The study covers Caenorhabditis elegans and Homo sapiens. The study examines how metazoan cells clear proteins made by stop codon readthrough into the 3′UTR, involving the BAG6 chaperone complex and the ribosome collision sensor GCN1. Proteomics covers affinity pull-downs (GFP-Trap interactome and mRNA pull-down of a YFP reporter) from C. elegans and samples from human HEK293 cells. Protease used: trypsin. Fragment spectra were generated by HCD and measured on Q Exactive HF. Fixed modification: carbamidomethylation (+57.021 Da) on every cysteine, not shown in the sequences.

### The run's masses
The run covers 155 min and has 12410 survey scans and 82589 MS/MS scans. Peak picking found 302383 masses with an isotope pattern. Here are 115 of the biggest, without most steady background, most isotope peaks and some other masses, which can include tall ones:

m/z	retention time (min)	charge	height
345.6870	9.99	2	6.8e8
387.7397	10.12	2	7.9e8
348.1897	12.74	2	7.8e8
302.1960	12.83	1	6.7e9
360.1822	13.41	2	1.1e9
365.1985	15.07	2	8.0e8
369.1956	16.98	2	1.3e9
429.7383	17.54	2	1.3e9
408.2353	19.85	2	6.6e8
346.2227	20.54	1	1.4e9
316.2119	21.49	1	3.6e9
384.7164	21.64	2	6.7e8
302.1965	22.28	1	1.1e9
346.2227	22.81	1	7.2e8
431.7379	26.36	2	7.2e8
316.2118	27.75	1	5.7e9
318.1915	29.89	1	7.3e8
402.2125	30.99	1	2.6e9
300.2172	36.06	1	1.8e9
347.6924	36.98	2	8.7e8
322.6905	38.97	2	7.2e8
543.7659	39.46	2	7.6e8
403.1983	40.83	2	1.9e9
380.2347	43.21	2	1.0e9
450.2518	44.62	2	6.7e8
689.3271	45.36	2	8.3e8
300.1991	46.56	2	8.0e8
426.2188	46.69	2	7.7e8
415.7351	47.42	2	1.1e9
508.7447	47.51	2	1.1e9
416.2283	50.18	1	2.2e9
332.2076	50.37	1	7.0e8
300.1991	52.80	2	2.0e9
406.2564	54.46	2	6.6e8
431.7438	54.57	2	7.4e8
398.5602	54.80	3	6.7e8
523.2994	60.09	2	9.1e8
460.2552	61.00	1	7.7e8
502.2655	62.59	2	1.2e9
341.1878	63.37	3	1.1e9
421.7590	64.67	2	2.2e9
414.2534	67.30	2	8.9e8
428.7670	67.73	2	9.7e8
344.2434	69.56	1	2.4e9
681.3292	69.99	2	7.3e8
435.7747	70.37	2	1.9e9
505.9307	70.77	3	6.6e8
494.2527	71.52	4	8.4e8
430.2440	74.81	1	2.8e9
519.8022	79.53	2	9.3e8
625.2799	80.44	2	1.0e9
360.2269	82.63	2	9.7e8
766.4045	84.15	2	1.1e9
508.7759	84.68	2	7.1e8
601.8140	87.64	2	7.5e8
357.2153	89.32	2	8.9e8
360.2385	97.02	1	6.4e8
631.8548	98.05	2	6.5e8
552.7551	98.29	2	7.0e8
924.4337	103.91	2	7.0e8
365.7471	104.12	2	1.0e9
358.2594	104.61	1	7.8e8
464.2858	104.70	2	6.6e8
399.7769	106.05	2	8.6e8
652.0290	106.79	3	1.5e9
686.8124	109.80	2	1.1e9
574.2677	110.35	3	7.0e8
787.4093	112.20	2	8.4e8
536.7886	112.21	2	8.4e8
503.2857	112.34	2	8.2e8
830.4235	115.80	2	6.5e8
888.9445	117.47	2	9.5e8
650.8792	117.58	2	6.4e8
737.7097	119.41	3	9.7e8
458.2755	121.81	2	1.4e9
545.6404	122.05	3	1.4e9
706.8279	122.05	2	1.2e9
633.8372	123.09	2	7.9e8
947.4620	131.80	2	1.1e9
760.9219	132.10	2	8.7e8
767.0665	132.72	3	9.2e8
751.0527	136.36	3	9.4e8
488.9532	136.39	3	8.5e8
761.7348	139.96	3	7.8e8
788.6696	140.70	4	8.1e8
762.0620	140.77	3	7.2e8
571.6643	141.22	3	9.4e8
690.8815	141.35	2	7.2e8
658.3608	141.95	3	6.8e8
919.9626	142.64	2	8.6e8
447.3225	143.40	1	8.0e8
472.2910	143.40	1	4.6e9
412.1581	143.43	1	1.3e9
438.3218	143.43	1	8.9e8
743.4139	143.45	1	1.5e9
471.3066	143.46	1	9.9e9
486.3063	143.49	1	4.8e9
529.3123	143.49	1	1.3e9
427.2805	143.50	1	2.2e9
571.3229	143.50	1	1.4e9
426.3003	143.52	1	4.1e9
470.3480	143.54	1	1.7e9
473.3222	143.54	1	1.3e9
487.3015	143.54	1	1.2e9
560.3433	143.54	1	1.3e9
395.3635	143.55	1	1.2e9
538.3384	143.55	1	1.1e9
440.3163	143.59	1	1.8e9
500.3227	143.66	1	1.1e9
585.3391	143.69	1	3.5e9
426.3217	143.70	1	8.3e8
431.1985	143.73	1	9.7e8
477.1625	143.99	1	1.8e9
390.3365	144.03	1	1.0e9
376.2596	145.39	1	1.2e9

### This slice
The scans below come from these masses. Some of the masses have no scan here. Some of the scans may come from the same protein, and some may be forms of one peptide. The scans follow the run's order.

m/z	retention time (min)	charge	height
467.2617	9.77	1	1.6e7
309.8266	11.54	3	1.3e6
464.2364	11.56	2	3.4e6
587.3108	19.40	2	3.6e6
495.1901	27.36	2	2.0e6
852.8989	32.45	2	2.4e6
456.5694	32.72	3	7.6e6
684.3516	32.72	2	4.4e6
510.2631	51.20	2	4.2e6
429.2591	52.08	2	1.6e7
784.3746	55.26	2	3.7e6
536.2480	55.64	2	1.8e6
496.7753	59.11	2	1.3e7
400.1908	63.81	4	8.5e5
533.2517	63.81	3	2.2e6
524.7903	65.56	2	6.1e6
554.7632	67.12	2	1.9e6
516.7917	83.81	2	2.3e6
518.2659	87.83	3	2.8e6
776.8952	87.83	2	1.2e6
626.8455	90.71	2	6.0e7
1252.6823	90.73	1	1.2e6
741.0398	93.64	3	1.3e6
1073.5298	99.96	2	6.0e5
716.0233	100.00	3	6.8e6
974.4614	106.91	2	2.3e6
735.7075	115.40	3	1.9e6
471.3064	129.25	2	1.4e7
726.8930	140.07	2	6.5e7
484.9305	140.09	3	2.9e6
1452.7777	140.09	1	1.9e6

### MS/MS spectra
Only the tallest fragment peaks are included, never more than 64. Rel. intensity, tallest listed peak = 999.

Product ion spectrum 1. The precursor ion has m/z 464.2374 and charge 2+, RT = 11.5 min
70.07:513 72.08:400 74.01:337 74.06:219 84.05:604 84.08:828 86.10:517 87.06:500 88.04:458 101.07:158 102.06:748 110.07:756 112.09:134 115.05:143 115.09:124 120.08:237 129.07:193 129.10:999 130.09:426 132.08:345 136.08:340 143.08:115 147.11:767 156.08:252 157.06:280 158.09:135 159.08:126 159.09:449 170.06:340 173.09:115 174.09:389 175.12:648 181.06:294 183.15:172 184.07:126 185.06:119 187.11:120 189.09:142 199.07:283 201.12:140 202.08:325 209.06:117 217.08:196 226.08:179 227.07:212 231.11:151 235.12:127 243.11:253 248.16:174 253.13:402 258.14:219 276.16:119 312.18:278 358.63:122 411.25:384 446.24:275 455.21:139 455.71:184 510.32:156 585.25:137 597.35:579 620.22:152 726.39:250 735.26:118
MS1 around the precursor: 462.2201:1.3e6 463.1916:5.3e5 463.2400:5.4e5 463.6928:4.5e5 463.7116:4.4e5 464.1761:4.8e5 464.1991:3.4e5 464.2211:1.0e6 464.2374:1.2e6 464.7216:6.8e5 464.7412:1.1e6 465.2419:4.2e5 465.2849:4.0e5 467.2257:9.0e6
Assignment: NSESVVHR
Posterior probability: 0.99
Also possible: none
From: Large ribosomal subunit protein bL28m (mrpl-28, O76606)
Annotation:
72.08 V immonium
84.05 E-H2O immonium
87.06 a1
102.06 E immonium
110.07 H immonium
112.09 R-NH3 immonium
158.09 y1-NH3
174.09 a2
175.12 y1
184.07 b2-H2O
185.06 b2-NH3
202.08 b2
312.18 y2
411.25 y3
510.32 y4
597.35 y5
726.39 y6

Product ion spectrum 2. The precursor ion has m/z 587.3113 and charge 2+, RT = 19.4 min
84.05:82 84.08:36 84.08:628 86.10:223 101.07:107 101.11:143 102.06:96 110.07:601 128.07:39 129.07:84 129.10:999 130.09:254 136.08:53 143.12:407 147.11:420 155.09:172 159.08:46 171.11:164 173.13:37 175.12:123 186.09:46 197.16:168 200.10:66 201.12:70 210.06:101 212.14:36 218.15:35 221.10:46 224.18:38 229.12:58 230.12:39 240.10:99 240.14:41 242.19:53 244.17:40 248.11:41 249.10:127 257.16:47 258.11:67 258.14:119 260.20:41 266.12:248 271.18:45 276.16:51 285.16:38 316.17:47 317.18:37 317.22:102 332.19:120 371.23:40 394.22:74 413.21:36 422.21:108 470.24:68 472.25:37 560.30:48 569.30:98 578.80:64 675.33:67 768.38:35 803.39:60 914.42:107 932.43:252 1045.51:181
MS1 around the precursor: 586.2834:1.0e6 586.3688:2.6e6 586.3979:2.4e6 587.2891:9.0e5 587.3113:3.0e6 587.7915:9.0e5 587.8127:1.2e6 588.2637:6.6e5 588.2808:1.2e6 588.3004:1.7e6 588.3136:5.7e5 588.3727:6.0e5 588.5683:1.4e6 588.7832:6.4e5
Assignment: KIEQDNEGLK
Posterior probability: 0.99
Also possible: none
From: MYOsin heavy chain structural genes (myo-5, Q21000)
Annotation:
84.05 E-H2O immonium
84.08 K-NH3 immonium
86.10 L/I immonium
101.07 Q immonium
101.11 a1
102.06 E immonium
129.10 y1-H2O
130.09 y1-NH3
147.11 y1
224.18 b2-H2O
242.19 b2
260.20 y2
317.22 y3
371.23 b3
560.30 y5
578.80 p-NH3++
675.33 y6
803.39 y7
914.42 b8
932.43 y8
1045.51 y9

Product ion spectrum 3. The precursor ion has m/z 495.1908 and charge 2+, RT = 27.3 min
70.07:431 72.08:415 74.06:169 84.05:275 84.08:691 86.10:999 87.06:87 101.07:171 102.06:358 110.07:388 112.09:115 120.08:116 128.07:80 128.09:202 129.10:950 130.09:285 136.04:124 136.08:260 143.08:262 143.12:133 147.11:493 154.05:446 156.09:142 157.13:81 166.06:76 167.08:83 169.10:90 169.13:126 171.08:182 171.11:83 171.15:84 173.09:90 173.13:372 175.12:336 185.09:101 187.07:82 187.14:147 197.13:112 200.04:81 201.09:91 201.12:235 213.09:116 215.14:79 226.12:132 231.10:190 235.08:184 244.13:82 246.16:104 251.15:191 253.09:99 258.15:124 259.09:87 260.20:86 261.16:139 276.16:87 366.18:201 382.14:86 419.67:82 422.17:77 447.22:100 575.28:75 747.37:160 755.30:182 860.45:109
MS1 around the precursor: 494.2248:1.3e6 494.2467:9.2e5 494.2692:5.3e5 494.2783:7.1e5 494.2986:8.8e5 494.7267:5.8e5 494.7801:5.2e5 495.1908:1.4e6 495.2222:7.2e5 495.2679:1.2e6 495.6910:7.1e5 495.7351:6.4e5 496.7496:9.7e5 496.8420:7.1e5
Assignment: SM[Oxidation]FDACN[Deamidated]K
Posterior probability: 0.55
Also possible: none
From: ATP synthase F(0) complex subunit B1, mitochondrial (asb-1, Q20053), if the peptide is right
Annotation:
84.08 K-NH3 immonium
120.08 F immonium
129.10 y1-H2O
130.09 y1-NH3
147.11 y1
171.08 b2-CH4SO
235.08 b2
244.13 y2-H2O
422.17 y3
755.30 y6

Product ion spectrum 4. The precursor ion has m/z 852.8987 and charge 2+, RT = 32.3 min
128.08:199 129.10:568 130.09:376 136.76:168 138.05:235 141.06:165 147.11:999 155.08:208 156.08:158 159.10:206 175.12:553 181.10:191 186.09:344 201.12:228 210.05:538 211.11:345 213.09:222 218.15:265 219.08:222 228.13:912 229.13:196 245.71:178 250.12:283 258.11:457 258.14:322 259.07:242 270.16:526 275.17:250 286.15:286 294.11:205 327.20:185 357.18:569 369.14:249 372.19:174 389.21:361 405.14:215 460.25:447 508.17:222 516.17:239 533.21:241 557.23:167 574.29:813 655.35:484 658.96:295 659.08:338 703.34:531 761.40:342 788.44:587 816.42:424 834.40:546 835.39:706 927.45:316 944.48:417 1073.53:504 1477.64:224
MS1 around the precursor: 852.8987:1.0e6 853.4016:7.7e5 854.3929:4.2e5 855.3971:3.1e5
Assignment: VQEM[Oxidation]QEQLENANQK
Posterior probability: 0.99
Also possible: none
From: MYOsin heavy chain structural genes (myo-5, Q21000)
Annotation:
129.10 y1-H2O
130.09 y1-NH3
147.11 y1
186.09 internal-NA
211.11 b2-NH3
228.13 b2
258.11 internal-QE
258.14 y2-NH3
275.17 y2
357.18 b3
372.19 y3-NH3
389.21 y3
405.14 internal-QEM[Oxidation]
460.25 y4
574.29 y5
703.34 y6
816.42 y7
927.45 y8-NH3
944.48 y8
1073.53 y9
1477.64 y12

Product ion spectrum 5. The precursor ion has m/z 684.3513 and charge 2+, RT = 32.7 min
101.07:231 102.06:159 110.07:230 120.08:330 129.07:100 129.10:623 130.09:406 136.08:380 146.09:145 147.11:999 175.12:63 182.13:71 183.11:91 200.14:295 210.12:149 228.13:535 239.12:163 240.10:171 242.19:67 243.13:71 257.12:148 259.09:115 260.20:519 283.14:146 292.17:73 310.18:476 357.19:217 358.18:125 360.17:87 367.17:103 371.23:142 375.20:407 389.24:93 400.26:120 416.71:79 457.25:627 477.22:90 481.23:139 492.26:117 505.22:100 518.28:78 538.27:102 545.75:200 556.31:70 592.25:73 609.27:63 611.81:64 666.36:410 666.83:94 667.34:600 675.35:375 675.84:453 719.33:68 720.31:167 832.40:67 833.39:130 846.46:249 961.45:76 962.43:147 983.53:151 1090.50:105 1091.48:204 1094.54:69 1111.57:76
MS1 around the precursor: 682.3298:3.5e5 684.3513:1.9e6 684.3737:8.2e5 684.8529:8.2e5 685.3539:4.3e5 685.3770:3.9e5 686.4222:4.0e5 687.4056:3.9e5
Assignment: QQQHSQLEELK
Posterior probability: 0.99
Also possible: none
From: MYOsin heavy chain structural genes (myo-5, Q21000)
Annotation:
101.07 a1
102.06 E immonium
110.07 H immonium
129.10 y1-H2O
130.09 y1-NH3
147.11 y1
239.12 b2-H2O
240.10 b2-NH3
242.19 y2-H2O
243.13 internal-LE
257.12 b2
259.09 internal-EE
260.20 y2
357.19 a3
360.17 b6-H2O++
367.17 b3-H2O
371.23 y3-H2O
389.24 y3
416.71 b7-H2O++
481.23 b8-H2O++
492.26 y8++
505.22 b4-NH3
518.28 y4
545.75 b9-H2O++
592.25 b5-NH3
609.27 b5
611.81 y10-NH3++
675.35 p-H2O++
675.84 p-NH3++
719.33 b6-H2O
720.31 b6-NH3
832.40 b7-H2O
833.39 b7-NH3
846.46 y7
961.45 b8-H2O
962.43 b8-NH3
1090.50 b9-H2O
1091.48 b9-NH3
1094.54 y9-NH3
1111.57 y9

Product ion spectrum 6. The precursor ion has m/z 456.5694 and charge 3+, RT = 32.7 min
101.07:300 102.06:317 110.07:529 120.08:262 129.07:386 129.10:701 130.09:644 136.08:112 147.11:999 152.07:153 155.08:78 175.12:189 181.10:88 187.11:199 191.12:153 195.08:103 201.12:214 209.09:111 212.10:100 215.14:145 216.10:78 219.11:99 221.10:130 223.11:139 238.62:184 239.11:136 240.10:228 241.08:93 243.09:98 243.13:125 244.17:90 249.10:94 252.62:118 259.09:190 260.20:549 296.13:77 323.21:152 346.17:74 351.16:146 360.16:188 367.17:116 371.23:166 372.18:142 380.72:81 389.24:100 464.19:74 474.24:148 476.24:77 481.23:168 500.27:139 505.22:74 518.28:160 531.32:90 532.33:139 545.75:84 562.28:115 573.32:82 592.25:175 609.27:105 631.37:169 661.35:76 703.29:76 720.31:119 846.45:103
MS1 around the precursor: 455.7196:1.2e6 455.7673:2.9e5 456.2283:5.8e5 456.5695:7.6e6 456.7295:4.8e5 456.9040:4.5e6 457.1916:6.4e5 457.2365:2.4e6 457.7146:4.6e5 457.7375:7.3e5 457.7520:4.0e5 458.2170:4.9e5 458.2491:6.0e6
Same neutral mass as scan 5, in a different charge state and at about the same time. The peaks in common include scan 5's b5, y1, y2, y3, y4 and y7.
Assignment: QQQHSQLEELK
Posterior probability: 0.99
Also possible: none
From: MYOsin heavy chain structural genes (myo-5, Q21000)
Annotation:
101.07 a1
102.06 E immonium
110.07 H immonium
129.10 y1-H2O
130.09 y1-NH3
147.11 y1
215.14 internal-LE-CO
216.10 internal-SQ
239.11 b2-H2O
240.10 b2-NH3
241.08 internal-EE-H2O
243.13 internal-LE
252.62 b4-H2O++
259.09 internal-EE
260.20 y2
296.13 b5-H2O++
360.16 b6-H2O++
367.17 b3-H2O
371.23 y3-H2O
372.18 internal-LEE
389.24 y3
481.23 b8-H2O++
500.27 y4-H2O
505.22 b4-NH3
518.28 y4
545.75 b9-H2O++
592.25 b5-NH3
609.27 b5
631.37 y5
720.31 b6-NH3
846.45 y7

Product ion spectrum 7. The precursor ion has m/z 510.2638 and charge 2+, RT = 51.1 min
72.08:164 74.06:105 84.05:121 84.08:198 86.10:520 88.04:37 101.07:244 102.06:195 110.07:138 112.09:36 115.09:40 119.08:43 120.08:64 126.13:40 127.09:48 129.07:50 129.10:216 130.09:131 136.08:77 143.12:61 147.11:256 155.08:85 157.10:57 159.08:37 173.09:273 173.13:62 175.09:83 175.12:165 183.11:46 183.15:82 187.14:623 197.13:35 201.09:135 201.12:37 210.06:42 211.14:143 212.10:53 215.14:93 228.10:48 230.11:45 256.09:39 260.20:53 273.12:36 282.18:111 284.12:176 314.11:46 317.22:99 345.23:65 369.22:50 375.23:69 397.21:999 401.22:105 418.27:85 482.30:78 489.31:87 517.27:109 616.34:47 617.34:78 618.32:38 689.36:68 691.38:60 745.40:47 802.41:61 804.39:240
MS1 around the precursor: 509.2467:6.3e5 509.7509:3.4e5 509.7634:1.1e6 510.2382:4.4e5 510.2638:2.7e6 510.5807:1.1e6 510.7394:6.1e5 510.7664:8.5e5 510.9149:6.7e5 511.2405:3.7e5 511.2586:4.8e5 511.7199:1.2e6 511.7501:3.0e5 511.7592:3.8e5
Assignment: TLDAQDLSR selected as M+1
Posterior probability: 0.75
Also possible: none
From: MYOsin heavy chain structural genes (myo-5, Q21000), if the peptide is right
Annotation:
74.06 a1
84.05 Q-NH3 immonium
86.10 L/I immonium
88.04 D immonium
101.07 Q immonium
112.09 R-NH3 immonium
175.12 y1
187.14 a2
197.13 b2-H2O
215.14 b2
375.23 y3
618.32 y5
689.36 y6
804.39 y7

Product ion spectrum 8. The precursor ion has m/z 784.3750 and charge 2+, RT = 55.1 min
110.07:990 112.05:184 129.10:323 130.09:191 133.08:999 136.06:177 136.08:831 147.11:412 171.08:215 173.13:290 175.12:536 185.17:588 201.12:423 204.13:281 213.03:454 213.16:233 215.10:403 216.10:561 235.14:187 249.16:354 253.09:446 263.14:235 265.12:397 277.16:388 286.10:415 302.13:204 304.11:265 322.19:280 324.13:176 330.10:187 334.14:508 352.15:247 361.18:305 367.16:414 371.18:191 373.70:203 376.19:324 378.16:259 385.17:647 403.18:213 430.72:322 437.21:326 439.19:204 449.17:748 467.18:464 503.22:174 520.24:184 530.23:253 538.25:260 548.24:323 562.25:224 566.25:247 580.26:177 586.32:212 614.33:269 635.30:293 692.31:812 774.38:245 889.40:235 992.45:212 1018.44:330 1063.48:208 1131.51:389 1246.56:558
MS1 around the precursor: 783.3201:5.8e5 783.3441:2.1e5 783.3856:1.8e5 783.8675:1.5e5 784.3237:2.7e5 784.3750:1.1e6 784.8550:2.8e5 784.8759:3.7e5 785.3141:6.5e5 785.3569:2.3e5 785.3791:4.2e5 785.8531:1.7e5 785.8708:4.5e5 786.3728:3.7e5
Assignment: LAHDLEDAQVDADR
Posterior probability: 0.99
Also possible: none
From: MYOsin heavy chain structural genes (myo-5, Q21000)
Annotation:
110.07 H immonium
175.12 y1
322.19 b3
324.13 internal-AHD
361.18 y3
437.21 b4
538.25 b10-NH3++
692.31 y12++
774.38 y7
889.40 y8
1018.44 y9
1131.51 y10
1246.56 y11

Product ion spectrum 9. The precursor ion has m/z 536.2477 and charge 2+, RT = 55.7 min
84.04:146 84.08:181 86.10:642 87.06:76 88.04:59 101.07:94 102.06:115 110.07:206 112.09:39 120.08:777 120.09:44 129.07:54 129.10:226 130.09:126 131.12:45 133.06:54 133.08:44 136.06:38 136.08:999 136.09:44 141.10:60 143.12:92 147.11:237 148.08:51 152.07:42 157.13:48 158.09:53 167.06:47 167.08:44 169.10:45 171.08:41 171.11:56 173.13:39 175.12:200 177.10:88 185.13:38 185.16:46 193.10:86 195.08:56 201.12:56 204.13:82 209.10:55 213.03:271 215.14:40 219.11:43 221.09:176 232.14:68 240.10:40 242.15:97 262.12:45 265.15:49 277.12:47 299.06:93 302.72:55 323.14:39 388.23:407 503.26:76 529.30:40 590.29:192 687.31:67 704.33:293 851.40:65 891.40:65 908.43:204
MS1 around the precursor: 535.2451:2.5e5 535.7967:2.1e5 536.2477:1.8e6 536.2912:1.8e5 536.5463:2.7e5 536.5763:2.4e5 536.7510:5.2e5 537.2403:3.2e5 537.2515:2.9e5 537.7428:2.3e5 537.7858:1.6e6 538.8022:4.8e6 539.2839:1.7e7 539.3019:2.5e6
Assignment: YGFNSDGVGR
Posterior probability: 0.99
Also possible: none
From: Dihydroorotate dehydrogenase (quinone), mitochondrial (dhod-1, O01815)
Annotation:
87.06 N immonium
88.04 D immonium
112.09 R-NH3 immonium
120.08 F immonium
136.08 Y immonium
158.09 y1-NH3
175.12 y1
193.10 a2
221.09 b2
232.14 y2
262.12 internal-FN
388.23 y4
503.26 y5
590.29 y6
687.31 y7-NH3
704.33 y7
851.40 y8
891.40 y9-NH3
908.43 y9

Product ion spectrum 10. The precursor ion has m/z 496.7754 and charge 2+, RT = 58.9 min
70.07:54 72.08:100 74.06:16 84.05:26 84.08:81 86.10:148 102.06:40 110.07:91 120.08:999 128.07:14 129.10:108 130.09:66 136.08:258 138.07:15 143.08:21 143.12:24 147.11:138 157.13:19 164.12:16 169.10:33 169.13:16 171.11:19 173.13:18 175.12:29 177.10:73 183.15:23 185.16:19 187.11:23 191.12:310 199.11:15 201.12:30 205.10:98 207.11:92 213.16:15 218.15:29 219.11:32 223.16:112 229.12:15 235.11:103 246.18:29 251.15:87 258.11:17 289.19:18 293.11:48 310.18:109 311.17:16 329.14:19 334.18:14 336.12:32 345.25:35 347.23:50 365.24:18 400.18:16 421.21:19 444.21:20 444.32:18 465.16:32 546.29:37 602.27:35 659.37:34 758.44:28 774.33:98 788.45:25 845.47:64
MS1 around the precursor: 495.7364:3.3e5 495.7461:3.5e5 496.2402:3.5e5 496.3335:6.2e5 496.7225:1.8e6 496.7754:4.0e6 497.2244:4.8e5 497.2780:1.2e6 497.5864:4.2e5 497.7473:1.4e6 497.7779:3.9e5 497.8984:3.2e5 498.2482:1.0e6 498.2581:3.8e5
Assignment: YAVLAADAAK
Posterior probability: 0.99
Also possible: none
From: MYOsin heavy chain structural genes (myo-5, Q21000)
Annotation:
72.08 V immonium
84.08 K-NH3 immonium
86.10 L/I immonium
129.10 y1-H2O
130.09 y1-NH3
136.08 Y immonium
147.11 y1
201.12 y2-NH3
207.11 a2
218.15 y2
235.11 b2
258.11 internal-AAD
289.19 y3
329.14 internal-AADA
334.18 b3
546.29 y6
659.37 y7
758.44 y8

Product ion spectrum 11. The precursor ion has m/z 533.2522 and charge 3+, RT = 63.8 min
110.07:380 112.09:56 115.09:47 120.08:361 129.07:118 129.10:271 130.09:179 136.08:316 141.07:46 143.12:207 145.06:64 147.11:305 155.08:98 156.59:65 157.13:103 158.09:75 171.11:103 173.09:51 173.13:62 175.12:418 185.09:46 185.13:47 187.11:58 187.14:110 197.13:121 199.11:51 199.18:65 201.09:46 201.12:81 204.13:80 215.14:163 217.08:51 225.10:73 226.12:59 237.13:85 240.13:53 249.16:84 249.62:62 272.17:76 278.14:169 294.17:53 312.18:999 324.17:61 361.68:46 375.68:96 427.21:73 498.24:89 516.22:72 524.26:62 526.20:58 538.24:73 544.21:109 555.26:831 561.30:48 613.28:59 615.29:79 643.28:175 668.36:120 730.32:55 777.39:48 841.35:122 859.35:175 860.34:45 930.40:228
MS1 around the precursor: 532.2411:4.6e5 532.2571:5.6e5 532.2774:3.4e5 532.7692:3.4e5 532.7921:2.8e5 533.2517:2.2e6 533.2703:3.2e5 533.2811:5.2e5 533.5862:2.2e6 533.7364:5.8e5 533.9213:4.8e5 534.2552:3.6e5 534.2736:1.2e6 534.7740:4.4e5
Assignment: DGFSHVSEAIGADHR
Posterior probability: 0.99
Also possible: none
From: Dihydroorotate dehydrogenase (quinone), mitochondrial (dhod-1, O01815)
Annotation:
110.07 H immonium
112.09 R-NH3 immonium
120.08 F immonium
129.07 internal-GA
143.12 internal-IG-CO
145.06 a2
156.59 y2++
157.13 internal-AI-CO
158.09 y1-NH3
171.11 internal-IG
173.09 internal-EA-CO
175.12 y1
185.13 internal-AI
187.11 internal-VS
201.09 internal-EA
217.08 internal-SE
225.10 internal-SH
237.13 internal-HV
249.62 y4++
278.14 y5++
294.17 y2-H2O
312.18 y2
324.17 internal-SHV
427.21 y3
498.24 y4
516.22 a5
526.20 b5-H2O
538.24 y5-NH3
544.21 b5
555.26 y5
615.29 a6
643.28 b6
668.36 y6
730.32 b7
841.35 b8-H2O
859.35 b8
930.40 b9

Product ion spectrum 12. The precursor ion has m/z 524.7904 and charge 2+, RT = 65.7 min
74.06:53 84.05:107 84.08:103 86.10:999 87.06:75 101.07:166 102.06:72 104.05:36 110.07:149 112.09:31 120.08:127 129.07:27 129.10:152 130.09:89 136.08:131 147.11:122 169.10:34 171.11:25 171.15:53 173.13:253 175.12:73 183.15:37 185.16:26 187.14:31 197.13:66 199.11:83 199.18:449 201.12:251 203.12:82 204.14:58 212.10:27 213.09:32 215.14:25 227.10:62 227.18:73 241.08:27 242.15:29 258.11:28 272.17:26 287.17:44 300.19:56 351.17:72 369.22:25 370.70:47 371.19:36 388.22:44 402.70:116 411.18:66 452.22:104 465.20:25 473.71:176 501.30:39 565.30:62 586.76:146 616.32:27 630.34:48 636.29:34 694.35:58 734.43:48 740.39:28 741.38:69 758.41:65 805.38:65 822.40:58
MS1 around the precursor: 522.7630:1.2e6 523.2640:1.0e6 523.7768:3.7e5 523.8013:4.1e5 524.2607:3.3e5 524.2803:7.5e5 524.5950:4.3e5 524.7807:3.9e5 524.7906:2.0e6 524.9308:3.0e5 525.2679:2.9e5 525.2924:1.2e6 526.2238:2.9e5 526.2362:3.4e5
Assignment: LIQELTM[Oxidation]GK
Posterior probability: 0.99
Also possible: none
From: MYOsin heavy chain structural genes (myo-5, Q21000)
Annotation:
74.06 T immonium
84.05 E-H2O immonium
84.08 K-NH3 immonium
86.10 L/I immonium
101.07 Q immonium
102.06 E immonium
104.05 M immonium
129.10 y1-H2O
130.09 y1-NH3
147.11 y1
187.14 internal-LT-CO
197.13 internal-LT-H2O
199.18 a2
204.14 y2
215.14 internal-LT
227.18 b2
242.15 internal-IQ
258.11 internal-QE
287.17 y3-CH4SO
351.17 y3
371.19 internal-IQE
388.22 y4-CH4SO
402.70 y7-H2O++
452.22 y4
565.30 y5
630.34 y6-CH4SO
694.35 y6
758.41 y7-CH4SO
805.38 y7-NH3
822.40 y7

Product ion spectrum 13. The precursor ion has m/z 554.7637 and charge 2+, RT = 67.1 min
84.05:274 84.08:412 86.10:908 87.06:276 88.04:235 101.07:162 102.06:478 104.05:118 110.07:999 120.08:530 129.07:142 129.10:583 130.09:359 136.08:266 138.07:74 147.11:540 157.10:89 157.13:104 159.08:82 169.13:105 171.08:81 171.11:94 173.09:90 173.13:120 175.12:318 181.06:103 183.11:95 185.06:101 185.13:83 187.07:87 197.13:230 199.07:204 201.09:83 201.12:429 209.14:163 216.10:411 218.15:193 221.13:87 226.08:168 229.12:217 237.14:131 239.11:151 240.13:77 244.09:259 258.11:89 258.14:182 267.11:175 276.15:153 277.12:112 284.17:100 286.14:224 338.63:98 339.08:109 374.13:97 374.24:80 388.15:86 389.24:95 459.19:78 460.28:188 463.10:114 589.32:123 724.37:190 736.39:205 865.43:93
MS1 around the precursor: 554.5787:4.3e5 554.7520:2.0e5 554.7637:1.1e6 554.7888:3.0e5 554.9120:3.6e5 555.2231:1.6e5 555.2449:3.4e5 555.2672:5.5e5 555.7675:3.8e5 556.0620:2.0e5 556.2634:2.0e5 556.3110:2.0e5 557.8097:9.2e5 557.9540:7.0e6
Assignment: NEEFEALEK
Posterior probability: 0.99
Also possible: none
From: MYOsin heavy chain structural genes (myo-5, Q21000)
Annotation:
84.05 E-H2O immonium
84.08 K-NH3 immonium
86.10 L/I immonium
87.06 a1
102.06 E immonium
120.08 F immonium
129.10 y1-H2O
130.09 y1-NH3
147.11 y1
216.10 a2
226.08 b2-H2O
244.09 b2
258.14 y2-H2O
276.15 y2
389.24 y3
460.28 y4
589.32 y5
736.39 y6
865.43 y7

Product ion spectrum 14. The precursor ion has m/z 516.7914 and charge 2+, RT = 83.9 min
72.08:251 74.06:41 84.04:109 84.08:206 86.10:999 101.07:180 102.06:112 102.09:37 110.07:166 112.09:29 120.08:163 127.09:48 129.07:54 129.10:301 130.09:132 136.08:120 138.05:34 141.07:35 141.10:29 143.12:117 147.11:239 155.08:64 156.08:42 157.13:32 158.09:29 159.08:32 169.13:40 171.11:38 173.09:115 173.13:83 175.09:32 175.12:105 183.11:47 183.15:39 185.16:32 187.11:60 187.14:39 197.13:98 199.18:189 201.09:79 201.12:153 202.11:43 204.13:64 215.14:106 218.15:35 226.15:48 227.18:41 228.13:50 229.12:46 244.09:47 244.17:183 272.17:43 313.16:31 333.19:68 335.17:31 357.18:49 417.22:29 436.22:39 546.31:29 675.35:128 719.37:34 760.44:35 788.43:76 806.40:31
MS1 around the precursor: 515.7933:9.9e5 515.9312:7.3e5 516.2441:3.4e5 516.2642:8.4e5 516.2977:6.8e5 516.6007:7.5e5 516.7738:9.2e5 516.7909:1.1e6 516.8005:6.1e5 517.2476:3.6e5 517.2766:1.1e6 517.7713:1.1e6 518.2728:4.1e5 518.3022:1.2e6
Against scan 12, the neutral mass is about 16.00 Da lighter. The peaks in common include that scan's b2, y1 and y2. Shifted by that mass: that scan's y3 to 335.17, y4 to 436.22, y7 to 806.40.
Assignment: LIQELTMGK
Posterior probability: 0.98
Also possible: none
From: MYOsin heavy chain structural genes (myo-5, Q21000)
Annotation:
74.06 T immonium
84.04 E-H2O immonium
84.08 K-NH3 immonium
86.10 L/I immonium
101.07 Q immonium
102.06 E immonium
129.10 y1-H2O
130.09 y1-NH3
147.11 y1
187.11 y2-NH3
199.18 a2
204.13 y2
227.18 b2
335.17 y3
436.22 y4
806.40 y7

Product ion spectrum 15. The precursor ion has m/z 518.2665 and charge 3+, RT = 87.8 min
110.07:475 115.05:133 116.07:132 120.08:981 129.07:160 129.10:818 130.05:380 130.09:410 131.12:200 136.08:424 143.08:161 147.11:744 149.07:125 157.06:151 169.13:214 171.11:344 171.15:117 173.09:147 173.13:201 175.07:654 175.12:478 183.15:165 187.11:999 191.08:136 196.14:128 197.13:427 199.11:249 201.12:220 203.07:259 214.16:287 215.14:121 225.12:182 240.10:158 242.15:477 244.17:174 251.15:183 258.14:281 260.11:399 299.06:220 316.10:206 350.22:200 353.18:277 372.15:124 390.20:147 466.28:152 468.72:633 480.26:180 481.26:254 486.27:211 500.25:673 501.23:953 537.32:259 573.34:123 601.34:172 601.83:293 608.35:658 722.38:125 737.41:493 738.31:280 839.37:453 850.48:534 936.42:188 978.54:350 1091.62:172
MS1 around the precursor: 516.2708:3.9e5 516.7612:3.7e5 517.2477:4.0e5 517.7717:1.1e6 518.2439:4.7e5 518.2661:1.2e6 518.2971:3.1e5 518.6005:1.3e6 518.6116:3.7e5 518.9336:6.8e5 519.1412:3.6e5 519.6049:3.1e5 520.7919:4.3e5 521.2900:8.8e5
Assignment: DSMQLQLEAAYRK
Posterior probability: 0.99
Also possible: none
From: ATP synthase F(0) complex subunit B1, mitochondrial (asb-1, Q20053)
Annotation:
129.10 y1-H2O
130.09 y1-NH3
136.08 Y immonium
147.11 y1
175.07 a2
203.07 b2
316.10 b3-H2O
466.28 y3
481.26 y8-NH3++
537.32 y4
601.34 y10-H2O++
601.83 y10-NH3++
608.35 y5
850.48 y7
978.54 y8
1091.62 y9

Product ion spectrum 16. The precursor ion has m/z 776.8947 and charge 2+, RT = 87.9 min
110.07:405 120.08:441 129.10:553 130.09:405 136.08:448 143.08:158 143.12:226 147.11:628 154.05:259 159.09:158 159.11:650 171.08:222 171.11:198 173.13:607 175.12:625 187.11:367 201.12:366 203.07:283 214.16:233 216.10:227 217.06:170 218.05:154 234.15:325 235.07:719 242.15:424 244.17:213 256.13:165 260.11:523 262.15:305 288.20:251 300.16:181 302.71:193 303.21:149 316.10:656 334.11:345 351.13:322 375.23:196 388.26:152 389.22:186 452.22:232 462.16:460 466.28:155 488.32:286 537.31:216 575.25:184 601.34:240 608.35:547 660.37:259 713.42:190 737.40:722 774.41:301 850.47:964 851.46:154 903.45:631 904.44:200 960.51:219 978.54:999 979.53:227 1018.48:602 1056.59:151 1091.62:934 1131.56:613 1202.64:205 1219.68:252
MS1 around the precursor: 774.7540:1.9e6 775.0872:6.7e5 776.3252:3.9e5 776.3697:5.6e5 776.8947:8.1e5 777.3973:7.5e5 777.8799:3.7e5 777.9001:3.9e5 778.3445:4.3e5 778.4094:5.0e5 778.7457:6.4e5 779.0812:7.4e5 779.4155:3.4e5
The same neutral mass as scan 15, in a different charge state and at about the same time. Recurring here: that scan's b2, y1, y3, y4, y5, y7, y8 and y9.
Assignment: DSMQLQLEAAYRK
Posterior probability: 0.99
Also possible: none
From: ATP synthase F(0) complex subunit B1, mitochondrial (asb-1, Q20053)
Annotation:
129.10 y1-H2O
130.09 y1-NH3
136.08 Y immonium
147.11 y1
203.07 b2
303.21 y2
316.10 b3-H2O
334.11 b3
462.16 b4
466.28 y3
537.31 y4
575.25 b5
601.34 y10-H2O++
608.35 y5
737.40 y6
850.47 y7
960.51 y8-H2O
978.54 y8
1091.62 y9
1202.64 y10-NH3
1219.68 y10
Likely interfering peptide: SVSM[Oxidation]LDENGDILSR/2 at m/z 776.38, with y1 175.12, b2 187.11, y2 262.15, y3 375.23, y4 488.32, y6 660.37, y7 774.41, y8 903.45, y9 1018.48, y10 1131.56

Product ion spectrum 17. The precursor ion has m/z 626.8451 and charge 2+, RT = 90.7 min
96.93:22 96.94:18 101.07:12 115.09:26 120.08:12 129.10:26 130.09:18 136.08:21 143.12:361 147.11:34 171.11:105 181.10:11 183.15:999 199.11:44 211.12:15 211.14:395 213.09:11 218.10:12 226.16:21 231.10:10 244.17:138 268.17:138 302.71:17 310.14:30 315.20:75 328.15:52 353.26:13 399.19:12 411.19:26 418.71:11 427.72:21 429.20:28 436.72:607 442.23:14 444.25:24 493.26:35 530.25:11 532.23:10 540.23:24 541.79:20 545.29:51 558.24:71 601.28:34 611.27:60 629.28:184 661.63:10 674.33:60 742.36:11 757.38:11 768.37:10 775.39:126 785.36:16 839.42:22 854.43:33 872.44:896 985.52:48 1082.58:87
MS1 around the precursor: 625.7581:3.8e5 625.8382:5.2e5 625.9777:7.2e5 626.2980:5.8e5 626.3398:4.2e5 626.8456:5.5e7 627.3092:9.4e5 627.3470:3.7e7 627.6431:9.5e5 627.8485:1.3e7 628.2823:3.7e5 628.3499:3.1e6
Assignment: GIPLPTETEAPK
Posterior probability: 0.99
Also possible: none
From: ATP synthase F(0) complex subunit B1, mitochondrial (asb-1, Q20053)
Annotation:
129.10 y1-H2O
130.09 y1-NH3
143.12 a2
147.11 y1
171.11 b2
181.10 internal-PT-H2O
183.15 internal-IP-CO
199.11 internal-PT
211.14 internal-IP
213.09 internal-TE-H2O
226.16 y2-H2O
231.10 internal-TE
244.17 y2
268.17 b3
310.14 internal-PTE-H2O
315.20 y3
328.15 internal-PTE
399.19 internal-TEAP
427.72 y8-H2O++
429.20 internal-PTET
436.72 y8++
444.25 y4
493.26 y9++
541.79 y10++
545.29 y5
558.24 internal-PTETE
629.28 internal-PTETEA
674.33 y6
757.38 y7-H2O
775.39 y7
854.43 y8-H2O
872.44 y8
985.52 y9
1082.58 y10

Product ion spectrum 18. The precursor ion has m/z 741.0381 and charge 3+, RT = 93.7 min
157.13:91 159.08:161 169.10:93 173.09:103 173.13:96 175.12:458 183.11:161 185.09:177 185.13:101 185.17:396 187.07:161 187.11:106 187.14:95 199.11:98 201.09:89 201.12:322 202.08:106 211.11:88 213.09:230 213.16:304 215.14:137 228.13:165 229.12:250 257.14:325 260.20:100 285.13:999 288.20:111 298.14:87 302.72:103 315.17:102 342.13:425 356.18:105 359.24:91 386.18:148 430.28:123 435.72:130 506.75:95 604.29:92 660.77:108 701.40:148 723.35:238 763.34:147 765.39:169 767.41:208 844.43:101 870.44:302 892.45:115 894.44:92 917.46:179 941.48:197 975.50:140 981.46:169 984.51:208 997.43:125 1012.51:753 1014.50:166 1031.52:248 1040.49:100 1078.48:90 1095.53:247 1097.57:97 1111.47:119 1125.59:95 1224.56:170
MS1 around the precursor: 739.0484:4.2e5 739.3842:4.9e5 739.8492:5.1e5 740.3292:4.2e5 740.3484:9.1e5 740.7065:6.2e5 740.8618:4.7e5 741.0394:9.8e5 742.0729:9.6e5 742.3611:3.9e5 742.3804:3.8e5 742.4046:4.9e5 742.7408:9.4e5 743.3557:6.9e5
Assignment: LRQDLEDAAINSETSM[Oxidation]AALR selected as M+1
Posterior probability: 0.99
Also possible: none
From: MYOsin heavy chain structural genes (myo-5, Q21000)
Annotation:
175.12 y1
257.14 b4++
288.20 y2
315.17 internal-INS
359.24 y3
430.28 y4
435.72 b7++
506.75 b9++
701.40 y7-CH4SO
765.39 y7
870.44 b7
894.44 y8
941.48 b8
981.46 y9
984.51 a9
1012.51 b9
1014.50 b19-H2O++
1031.52 y10-CH4SO
1078.48 y10-NH3
1095.53 y10
1125.59 b10

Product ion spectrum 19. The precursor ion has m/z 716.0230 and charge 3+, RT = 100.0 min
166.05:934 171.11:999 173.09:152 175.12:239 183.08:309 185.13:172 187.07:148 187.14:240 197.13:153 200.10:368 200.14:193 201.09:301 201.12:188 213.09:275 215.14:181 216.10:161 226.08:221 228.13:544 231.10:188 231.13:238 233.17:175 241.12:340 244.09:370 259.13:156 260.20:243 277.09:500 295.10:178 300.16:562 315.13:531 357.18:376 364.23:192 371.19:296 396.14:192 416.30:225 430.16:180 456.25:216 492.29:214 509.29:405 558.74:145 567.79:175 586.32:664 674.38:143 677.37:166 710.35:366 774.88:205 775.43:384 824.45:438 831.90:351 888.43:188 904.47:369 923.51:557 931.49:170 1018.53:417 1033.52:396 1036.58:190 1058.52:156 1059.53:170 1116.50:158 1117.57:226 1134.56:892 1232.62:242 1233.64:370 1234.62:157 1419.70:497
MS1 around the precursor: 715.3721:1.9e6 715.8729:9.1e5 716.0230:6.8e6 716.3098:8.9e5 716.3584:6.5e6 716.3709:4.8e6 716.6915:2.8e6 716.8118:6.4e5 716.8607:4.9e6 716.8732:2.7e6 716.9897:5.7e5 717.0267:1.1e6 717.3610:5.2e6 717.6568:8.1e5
Assignment: GIEALNEGEVTEETEEIRK
Posterior probability: 0.99
Also possible: none
From: Bublin coiled-coil protein (bbln-1, Q18012)
Annotation:
171.11 b2
200.14 y3-NH3++
300.16 b3
357.18 internal-LNE
371.19 b4
416.30 y3
430.16 internal-NEGE
567.79 y9++
674.38 y5
710.35 y12++
774.88 y13++
775.43 y6
831.90 y14++
888.43 y15++
904.47 y7
1033.52 y8
1134.56 y9
1233.64 y10
1419.70 y12

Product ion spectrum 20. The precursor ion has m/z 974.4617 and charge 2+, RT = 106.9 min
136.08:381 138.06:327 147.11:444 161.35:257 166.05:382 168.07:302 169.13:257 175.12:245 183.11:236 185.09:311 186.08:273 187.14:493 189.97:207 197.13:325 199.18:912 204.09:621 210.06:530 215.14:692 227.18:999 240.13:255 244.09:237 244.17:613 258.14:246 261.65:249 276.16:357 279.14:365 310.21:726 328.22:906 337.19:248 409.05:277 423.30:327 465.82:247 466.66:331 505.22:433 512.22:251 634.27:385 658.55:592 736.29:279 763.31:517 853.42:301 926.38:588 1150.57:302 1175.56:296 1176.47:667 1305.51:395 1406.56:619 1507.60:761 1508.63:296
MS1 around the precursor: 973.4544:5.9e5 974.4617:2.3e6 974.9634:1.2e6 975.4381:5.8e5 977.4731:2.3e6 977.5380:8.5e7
Assignment: LLTLTTESYYEENDEK
Posterior probability: 0.99
Also possible: none
From: Large ribosomal subunit protein bL28m (mrpl-28, O76606)
Annotation:
136.08 Y immonium
147.11 y1
187.14 internal-LT-CO
197.13 internal-LT-H2O
199.18 a2
215.14 internal-LT
227.18 b2
244.09 internal-EN
258.14 y2-H2O
276.16 y2
310.21 b3-H2O
328.22 b3
423.30 b4-H2O
505.22 y4
634.27 y5
763.31 y6
926.38 y7
1176.47 y9
1305.51 y10
1406.56 y11
1507.60 y12

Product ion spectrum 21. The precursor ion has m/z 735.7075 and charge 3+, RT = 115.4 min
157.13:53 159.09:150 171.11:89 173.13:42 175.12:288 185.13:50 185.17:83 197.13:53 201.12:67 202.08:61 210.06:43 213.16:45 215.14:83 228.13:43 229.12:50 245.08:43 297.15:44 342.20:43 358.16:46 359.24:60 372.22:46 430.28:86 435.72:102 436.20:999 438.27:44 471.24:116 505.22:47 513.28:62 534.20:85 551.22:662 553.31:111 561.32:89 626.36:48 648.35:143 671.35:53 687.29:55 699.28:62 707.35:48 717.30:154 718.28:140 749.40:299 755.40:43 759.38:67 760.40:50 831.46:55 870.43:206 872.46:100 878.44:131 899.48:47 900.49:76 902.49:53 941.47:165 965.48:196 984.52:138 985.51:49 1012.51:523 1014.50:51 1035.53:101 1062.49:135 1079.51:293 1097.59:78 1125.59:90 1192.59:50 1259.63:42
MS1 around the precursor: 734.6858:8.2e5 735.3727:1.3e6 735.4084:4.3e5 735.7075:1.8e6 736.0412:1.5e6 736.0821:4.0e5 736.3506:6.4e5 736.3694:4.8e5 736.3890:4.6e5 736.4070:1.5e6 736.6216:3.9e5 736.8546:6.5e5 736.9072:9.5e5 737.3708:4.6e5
Assignment: LRQDLEDAAINSETSMAALR selected as M+1
Posterior probability: 0.99
Also possible: none
From: MYOsin heavy chain structural genes (myo-5, Q21000)
Annotation:
157.13 internal-AI-CO
175.12 y1
185.13 internal-AI
201.12 internal-DL-CO
202.08 internal-NS
228.13 internal-IN
229.12 internal-DL
245.08 internal-ED
358.16 internal-DLE
359.24 y3
430.28 y4
435.72 b7++
471.24 b8++
513.28 b4
561.32 y5
626.36 b5
648.35 y6
749.40 y7
755.40 b6
870.43 b7
878.44 y8
941.47 b8
965.48 y9
984.52 a9
1012.51 b9
1062.49 y10-NH3
1079.51 y10
1125.59 b10
1192.59 y11

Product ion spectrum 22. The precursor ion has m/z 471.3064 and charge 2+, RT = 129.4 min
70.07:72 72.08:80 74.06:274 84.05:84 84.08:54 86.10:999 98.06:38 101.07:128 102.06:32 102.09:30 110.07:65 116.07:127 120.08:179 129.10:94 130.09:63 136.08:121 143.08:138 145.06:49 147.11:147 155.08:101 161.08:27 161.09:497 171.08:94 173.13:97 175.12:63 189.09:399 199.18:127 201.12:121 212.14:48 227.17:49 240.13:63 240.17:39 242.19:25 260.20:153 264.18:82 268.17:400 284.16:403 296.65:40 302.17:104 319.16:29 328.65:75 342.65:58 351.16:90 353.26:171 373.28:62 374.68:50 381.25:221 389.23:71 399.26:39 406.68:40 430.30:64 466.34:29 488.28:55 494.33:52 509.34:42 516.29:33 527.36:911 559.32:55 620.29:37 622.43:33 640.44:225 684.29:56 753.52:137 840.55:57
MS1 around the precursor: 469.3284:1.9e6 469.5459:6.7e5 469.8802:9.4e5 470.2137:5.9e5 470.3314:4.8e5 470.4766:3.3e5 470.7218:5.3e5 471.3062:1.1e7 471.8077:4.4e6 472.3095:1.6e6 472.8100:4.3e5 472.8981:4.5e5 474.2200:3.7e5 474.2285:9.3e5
Assignment: TSLLPGLLK
Posterior probability: 0.99
Also possible: none
From: Phenylalanine--tRNA ligase beta subunit (fars-3, Q19713)
Annotation:
70.07 P immonium
74.06 a1
84.08 K-NH3 immonium
86.10 L/I immonium
129.10 y1-H2O
130.09 y1-NH3
147.11 y1
155.08 internal-PG
161.09 a2
171.08 b2-H2O
173.13 internal-SL-CO
189.09 b2
199.18 internal-LL-CO
201.12 internal-SL
227.17 internal-LL
242.19 y2-H2O
260.20 y2
264.18 y5++
268.17 internal-LPG
284.16 b3-H2O
302.17 b3
373.28 y3
381.25 internal-LLPG
430.30 y4
527.36 y5
640.44 y6
753.52 y7
840.55 y8

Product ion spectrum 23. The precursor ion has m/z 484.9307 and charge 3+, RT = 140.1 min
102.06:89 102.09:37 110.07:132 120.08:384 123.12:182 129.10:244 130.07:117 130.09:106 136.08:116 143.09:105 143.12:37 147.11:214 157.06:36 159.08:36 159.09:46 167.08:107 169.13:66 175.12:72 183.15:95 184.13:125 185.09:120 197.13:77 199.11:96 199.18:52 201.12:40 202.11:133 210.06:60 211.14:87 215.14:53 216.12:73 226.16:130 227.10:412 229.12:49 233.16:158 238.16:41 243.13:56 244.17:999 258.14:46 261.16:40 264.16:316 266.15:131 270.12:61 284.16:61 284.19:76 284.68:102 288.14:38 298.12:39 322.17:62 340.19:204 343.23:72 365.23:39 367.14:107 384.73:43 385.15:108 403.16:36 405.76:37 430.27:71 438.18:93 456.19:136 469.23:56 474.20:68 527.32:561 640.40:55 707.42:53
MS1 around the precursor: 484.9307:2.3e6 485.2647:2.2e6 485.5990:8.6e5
Assignment: EWSAPELLPSVPK
Posterior probability: 0.99
Also possible: none
From: ATP synthase F(0) complex subunit B1, mitochondrial (asb-1, Q20053)
Annotation:
102.06 a1
129.10 y1-H2O
130.09 y1-NH3
147.11 y1
159.09 W immonium
226.16 y2-H2O
244.17 y2
264.16 y5++
266.15 internal-PSV-H2O
284.16 internal-PSV
288.14 a2
298.12 b2-H2O
322.17 internal-PEL-H2O
340.19 internal-PEL
343.23 y3
385.15 b3-H2O
403.16 b3
430.27 y4
456.19 b4-H2O
474.20 b4
527.32 y5
640.40 y6

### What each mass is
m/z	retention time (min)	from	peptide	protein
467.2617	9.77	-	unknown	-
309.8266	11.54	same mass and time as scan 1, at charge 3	NSESVVHR	mrpl-28
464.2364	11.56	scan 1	NSESVVHR	mrpl-28
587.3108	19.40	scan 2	KIEQDNEGLK	myo-5
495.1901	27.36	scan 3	SM[Oxidation]FDACN[Deamidated]K (uncertain)	asb-1, if the peptide is right
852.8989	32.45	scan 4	VQEM[Oxidation]QEQLENANQK	myo-5
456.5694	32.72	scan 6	QQQHSQLEELK	myo-5
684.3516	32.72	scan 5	QQQHSQLEELK	myo-5
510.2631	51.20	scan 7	TLDAQDLSR selected as M+1 (uncertain)	myo-5, if the peptide is right
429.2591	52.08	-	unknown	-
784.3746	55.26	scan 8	LAHDLEDAQVDADR	myo-5
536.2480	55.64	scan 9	YGFNSDGVGR	dhod-1
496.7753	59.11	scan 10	YAVLAADAAK	myo-5
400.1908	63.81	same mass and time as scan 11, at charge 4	DGFSHVSEAIGADHR	dhod-1
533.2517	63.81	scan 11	DGFSHVSEAIGADHR	dhod-1
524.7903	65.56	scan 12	LIQELTM[Oxidation]GK	myo-5
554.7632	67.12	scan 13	NEEFEALEK	myo-5
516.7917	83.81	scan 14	LIQELTMGK	myo-5
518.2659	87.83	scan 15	DSMQLQLEAAYRK	asb-1
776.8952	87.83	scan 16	DSMQLQLEAAYRK	asb-1
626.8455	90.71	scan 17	GIPLPTETEAPK	asb-1
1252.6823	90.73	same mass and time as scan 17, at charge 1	GIPLPTETEAPK	asb-1
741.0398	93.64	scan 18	LRQDLEDAAINSETSM[Oxidation]AALR selected as M+1	myo-5
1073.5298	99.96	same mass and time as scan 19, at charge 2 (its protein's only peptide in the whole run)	GIEALNEGEVTEETEEIRK	bbln-1 (rests on one peptide)
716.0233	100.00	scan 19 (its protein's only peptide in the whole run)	GIEALNEGEVTEETEEIRK	bbln-1 (rests on one peptide)
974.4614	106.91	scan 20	LLTLTTESYYEENDEK	mrpl-28
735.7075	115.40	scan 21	LRQDLEDAAINSETSMAALR selected as M+1	myo-5
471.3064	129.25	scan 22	TSLLPGLLK	fars-3
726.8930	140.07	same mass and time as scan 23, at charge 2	EWSAPELLPSVPK	asb-1
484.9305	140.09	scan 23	EWSAPELLPSVPK	asb-1
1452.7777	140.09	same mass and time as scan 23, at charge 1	EWSAPELLPSVPK	asb-1

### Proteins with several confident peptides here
- Scans 1 and 20: 2 peptides of Large ribosomal subunit protein bL28m (mrpl-28, O76606). These scans cover residues 37-44 and 194-209 of its 310 residues.
- Scans 2, 4, 5, 6, 8, 10, 12, 13, 14, 18 and 21: 8 peptides of MYOsin heavy chain structural genes (myo-5, Q21000). These scans cover residues 730-739, 856-864, 952-961, 1184-1203, 1279-1287, 1316-1326, 1407-1420 and 1431-1444 of its 1974 residues. Scan 7 may belong here too.
- Scans 9 and 11: 2 peptides of Dihydroorotate dehydrogenase (quinone), mitochondrial (dhod-1, O01815). These scans cover residues 159-168 and 393-407 of its 411 residues.
- Scans 15, 16, 17 and 23: 3 peptides of ATP synthase F(0) complex subunit B1, mitochondrial (asb-1, Q20053). These scans cover residues 48-59, 68-80 and 224-236 of its 301 residues. Scan 3 may belong here too.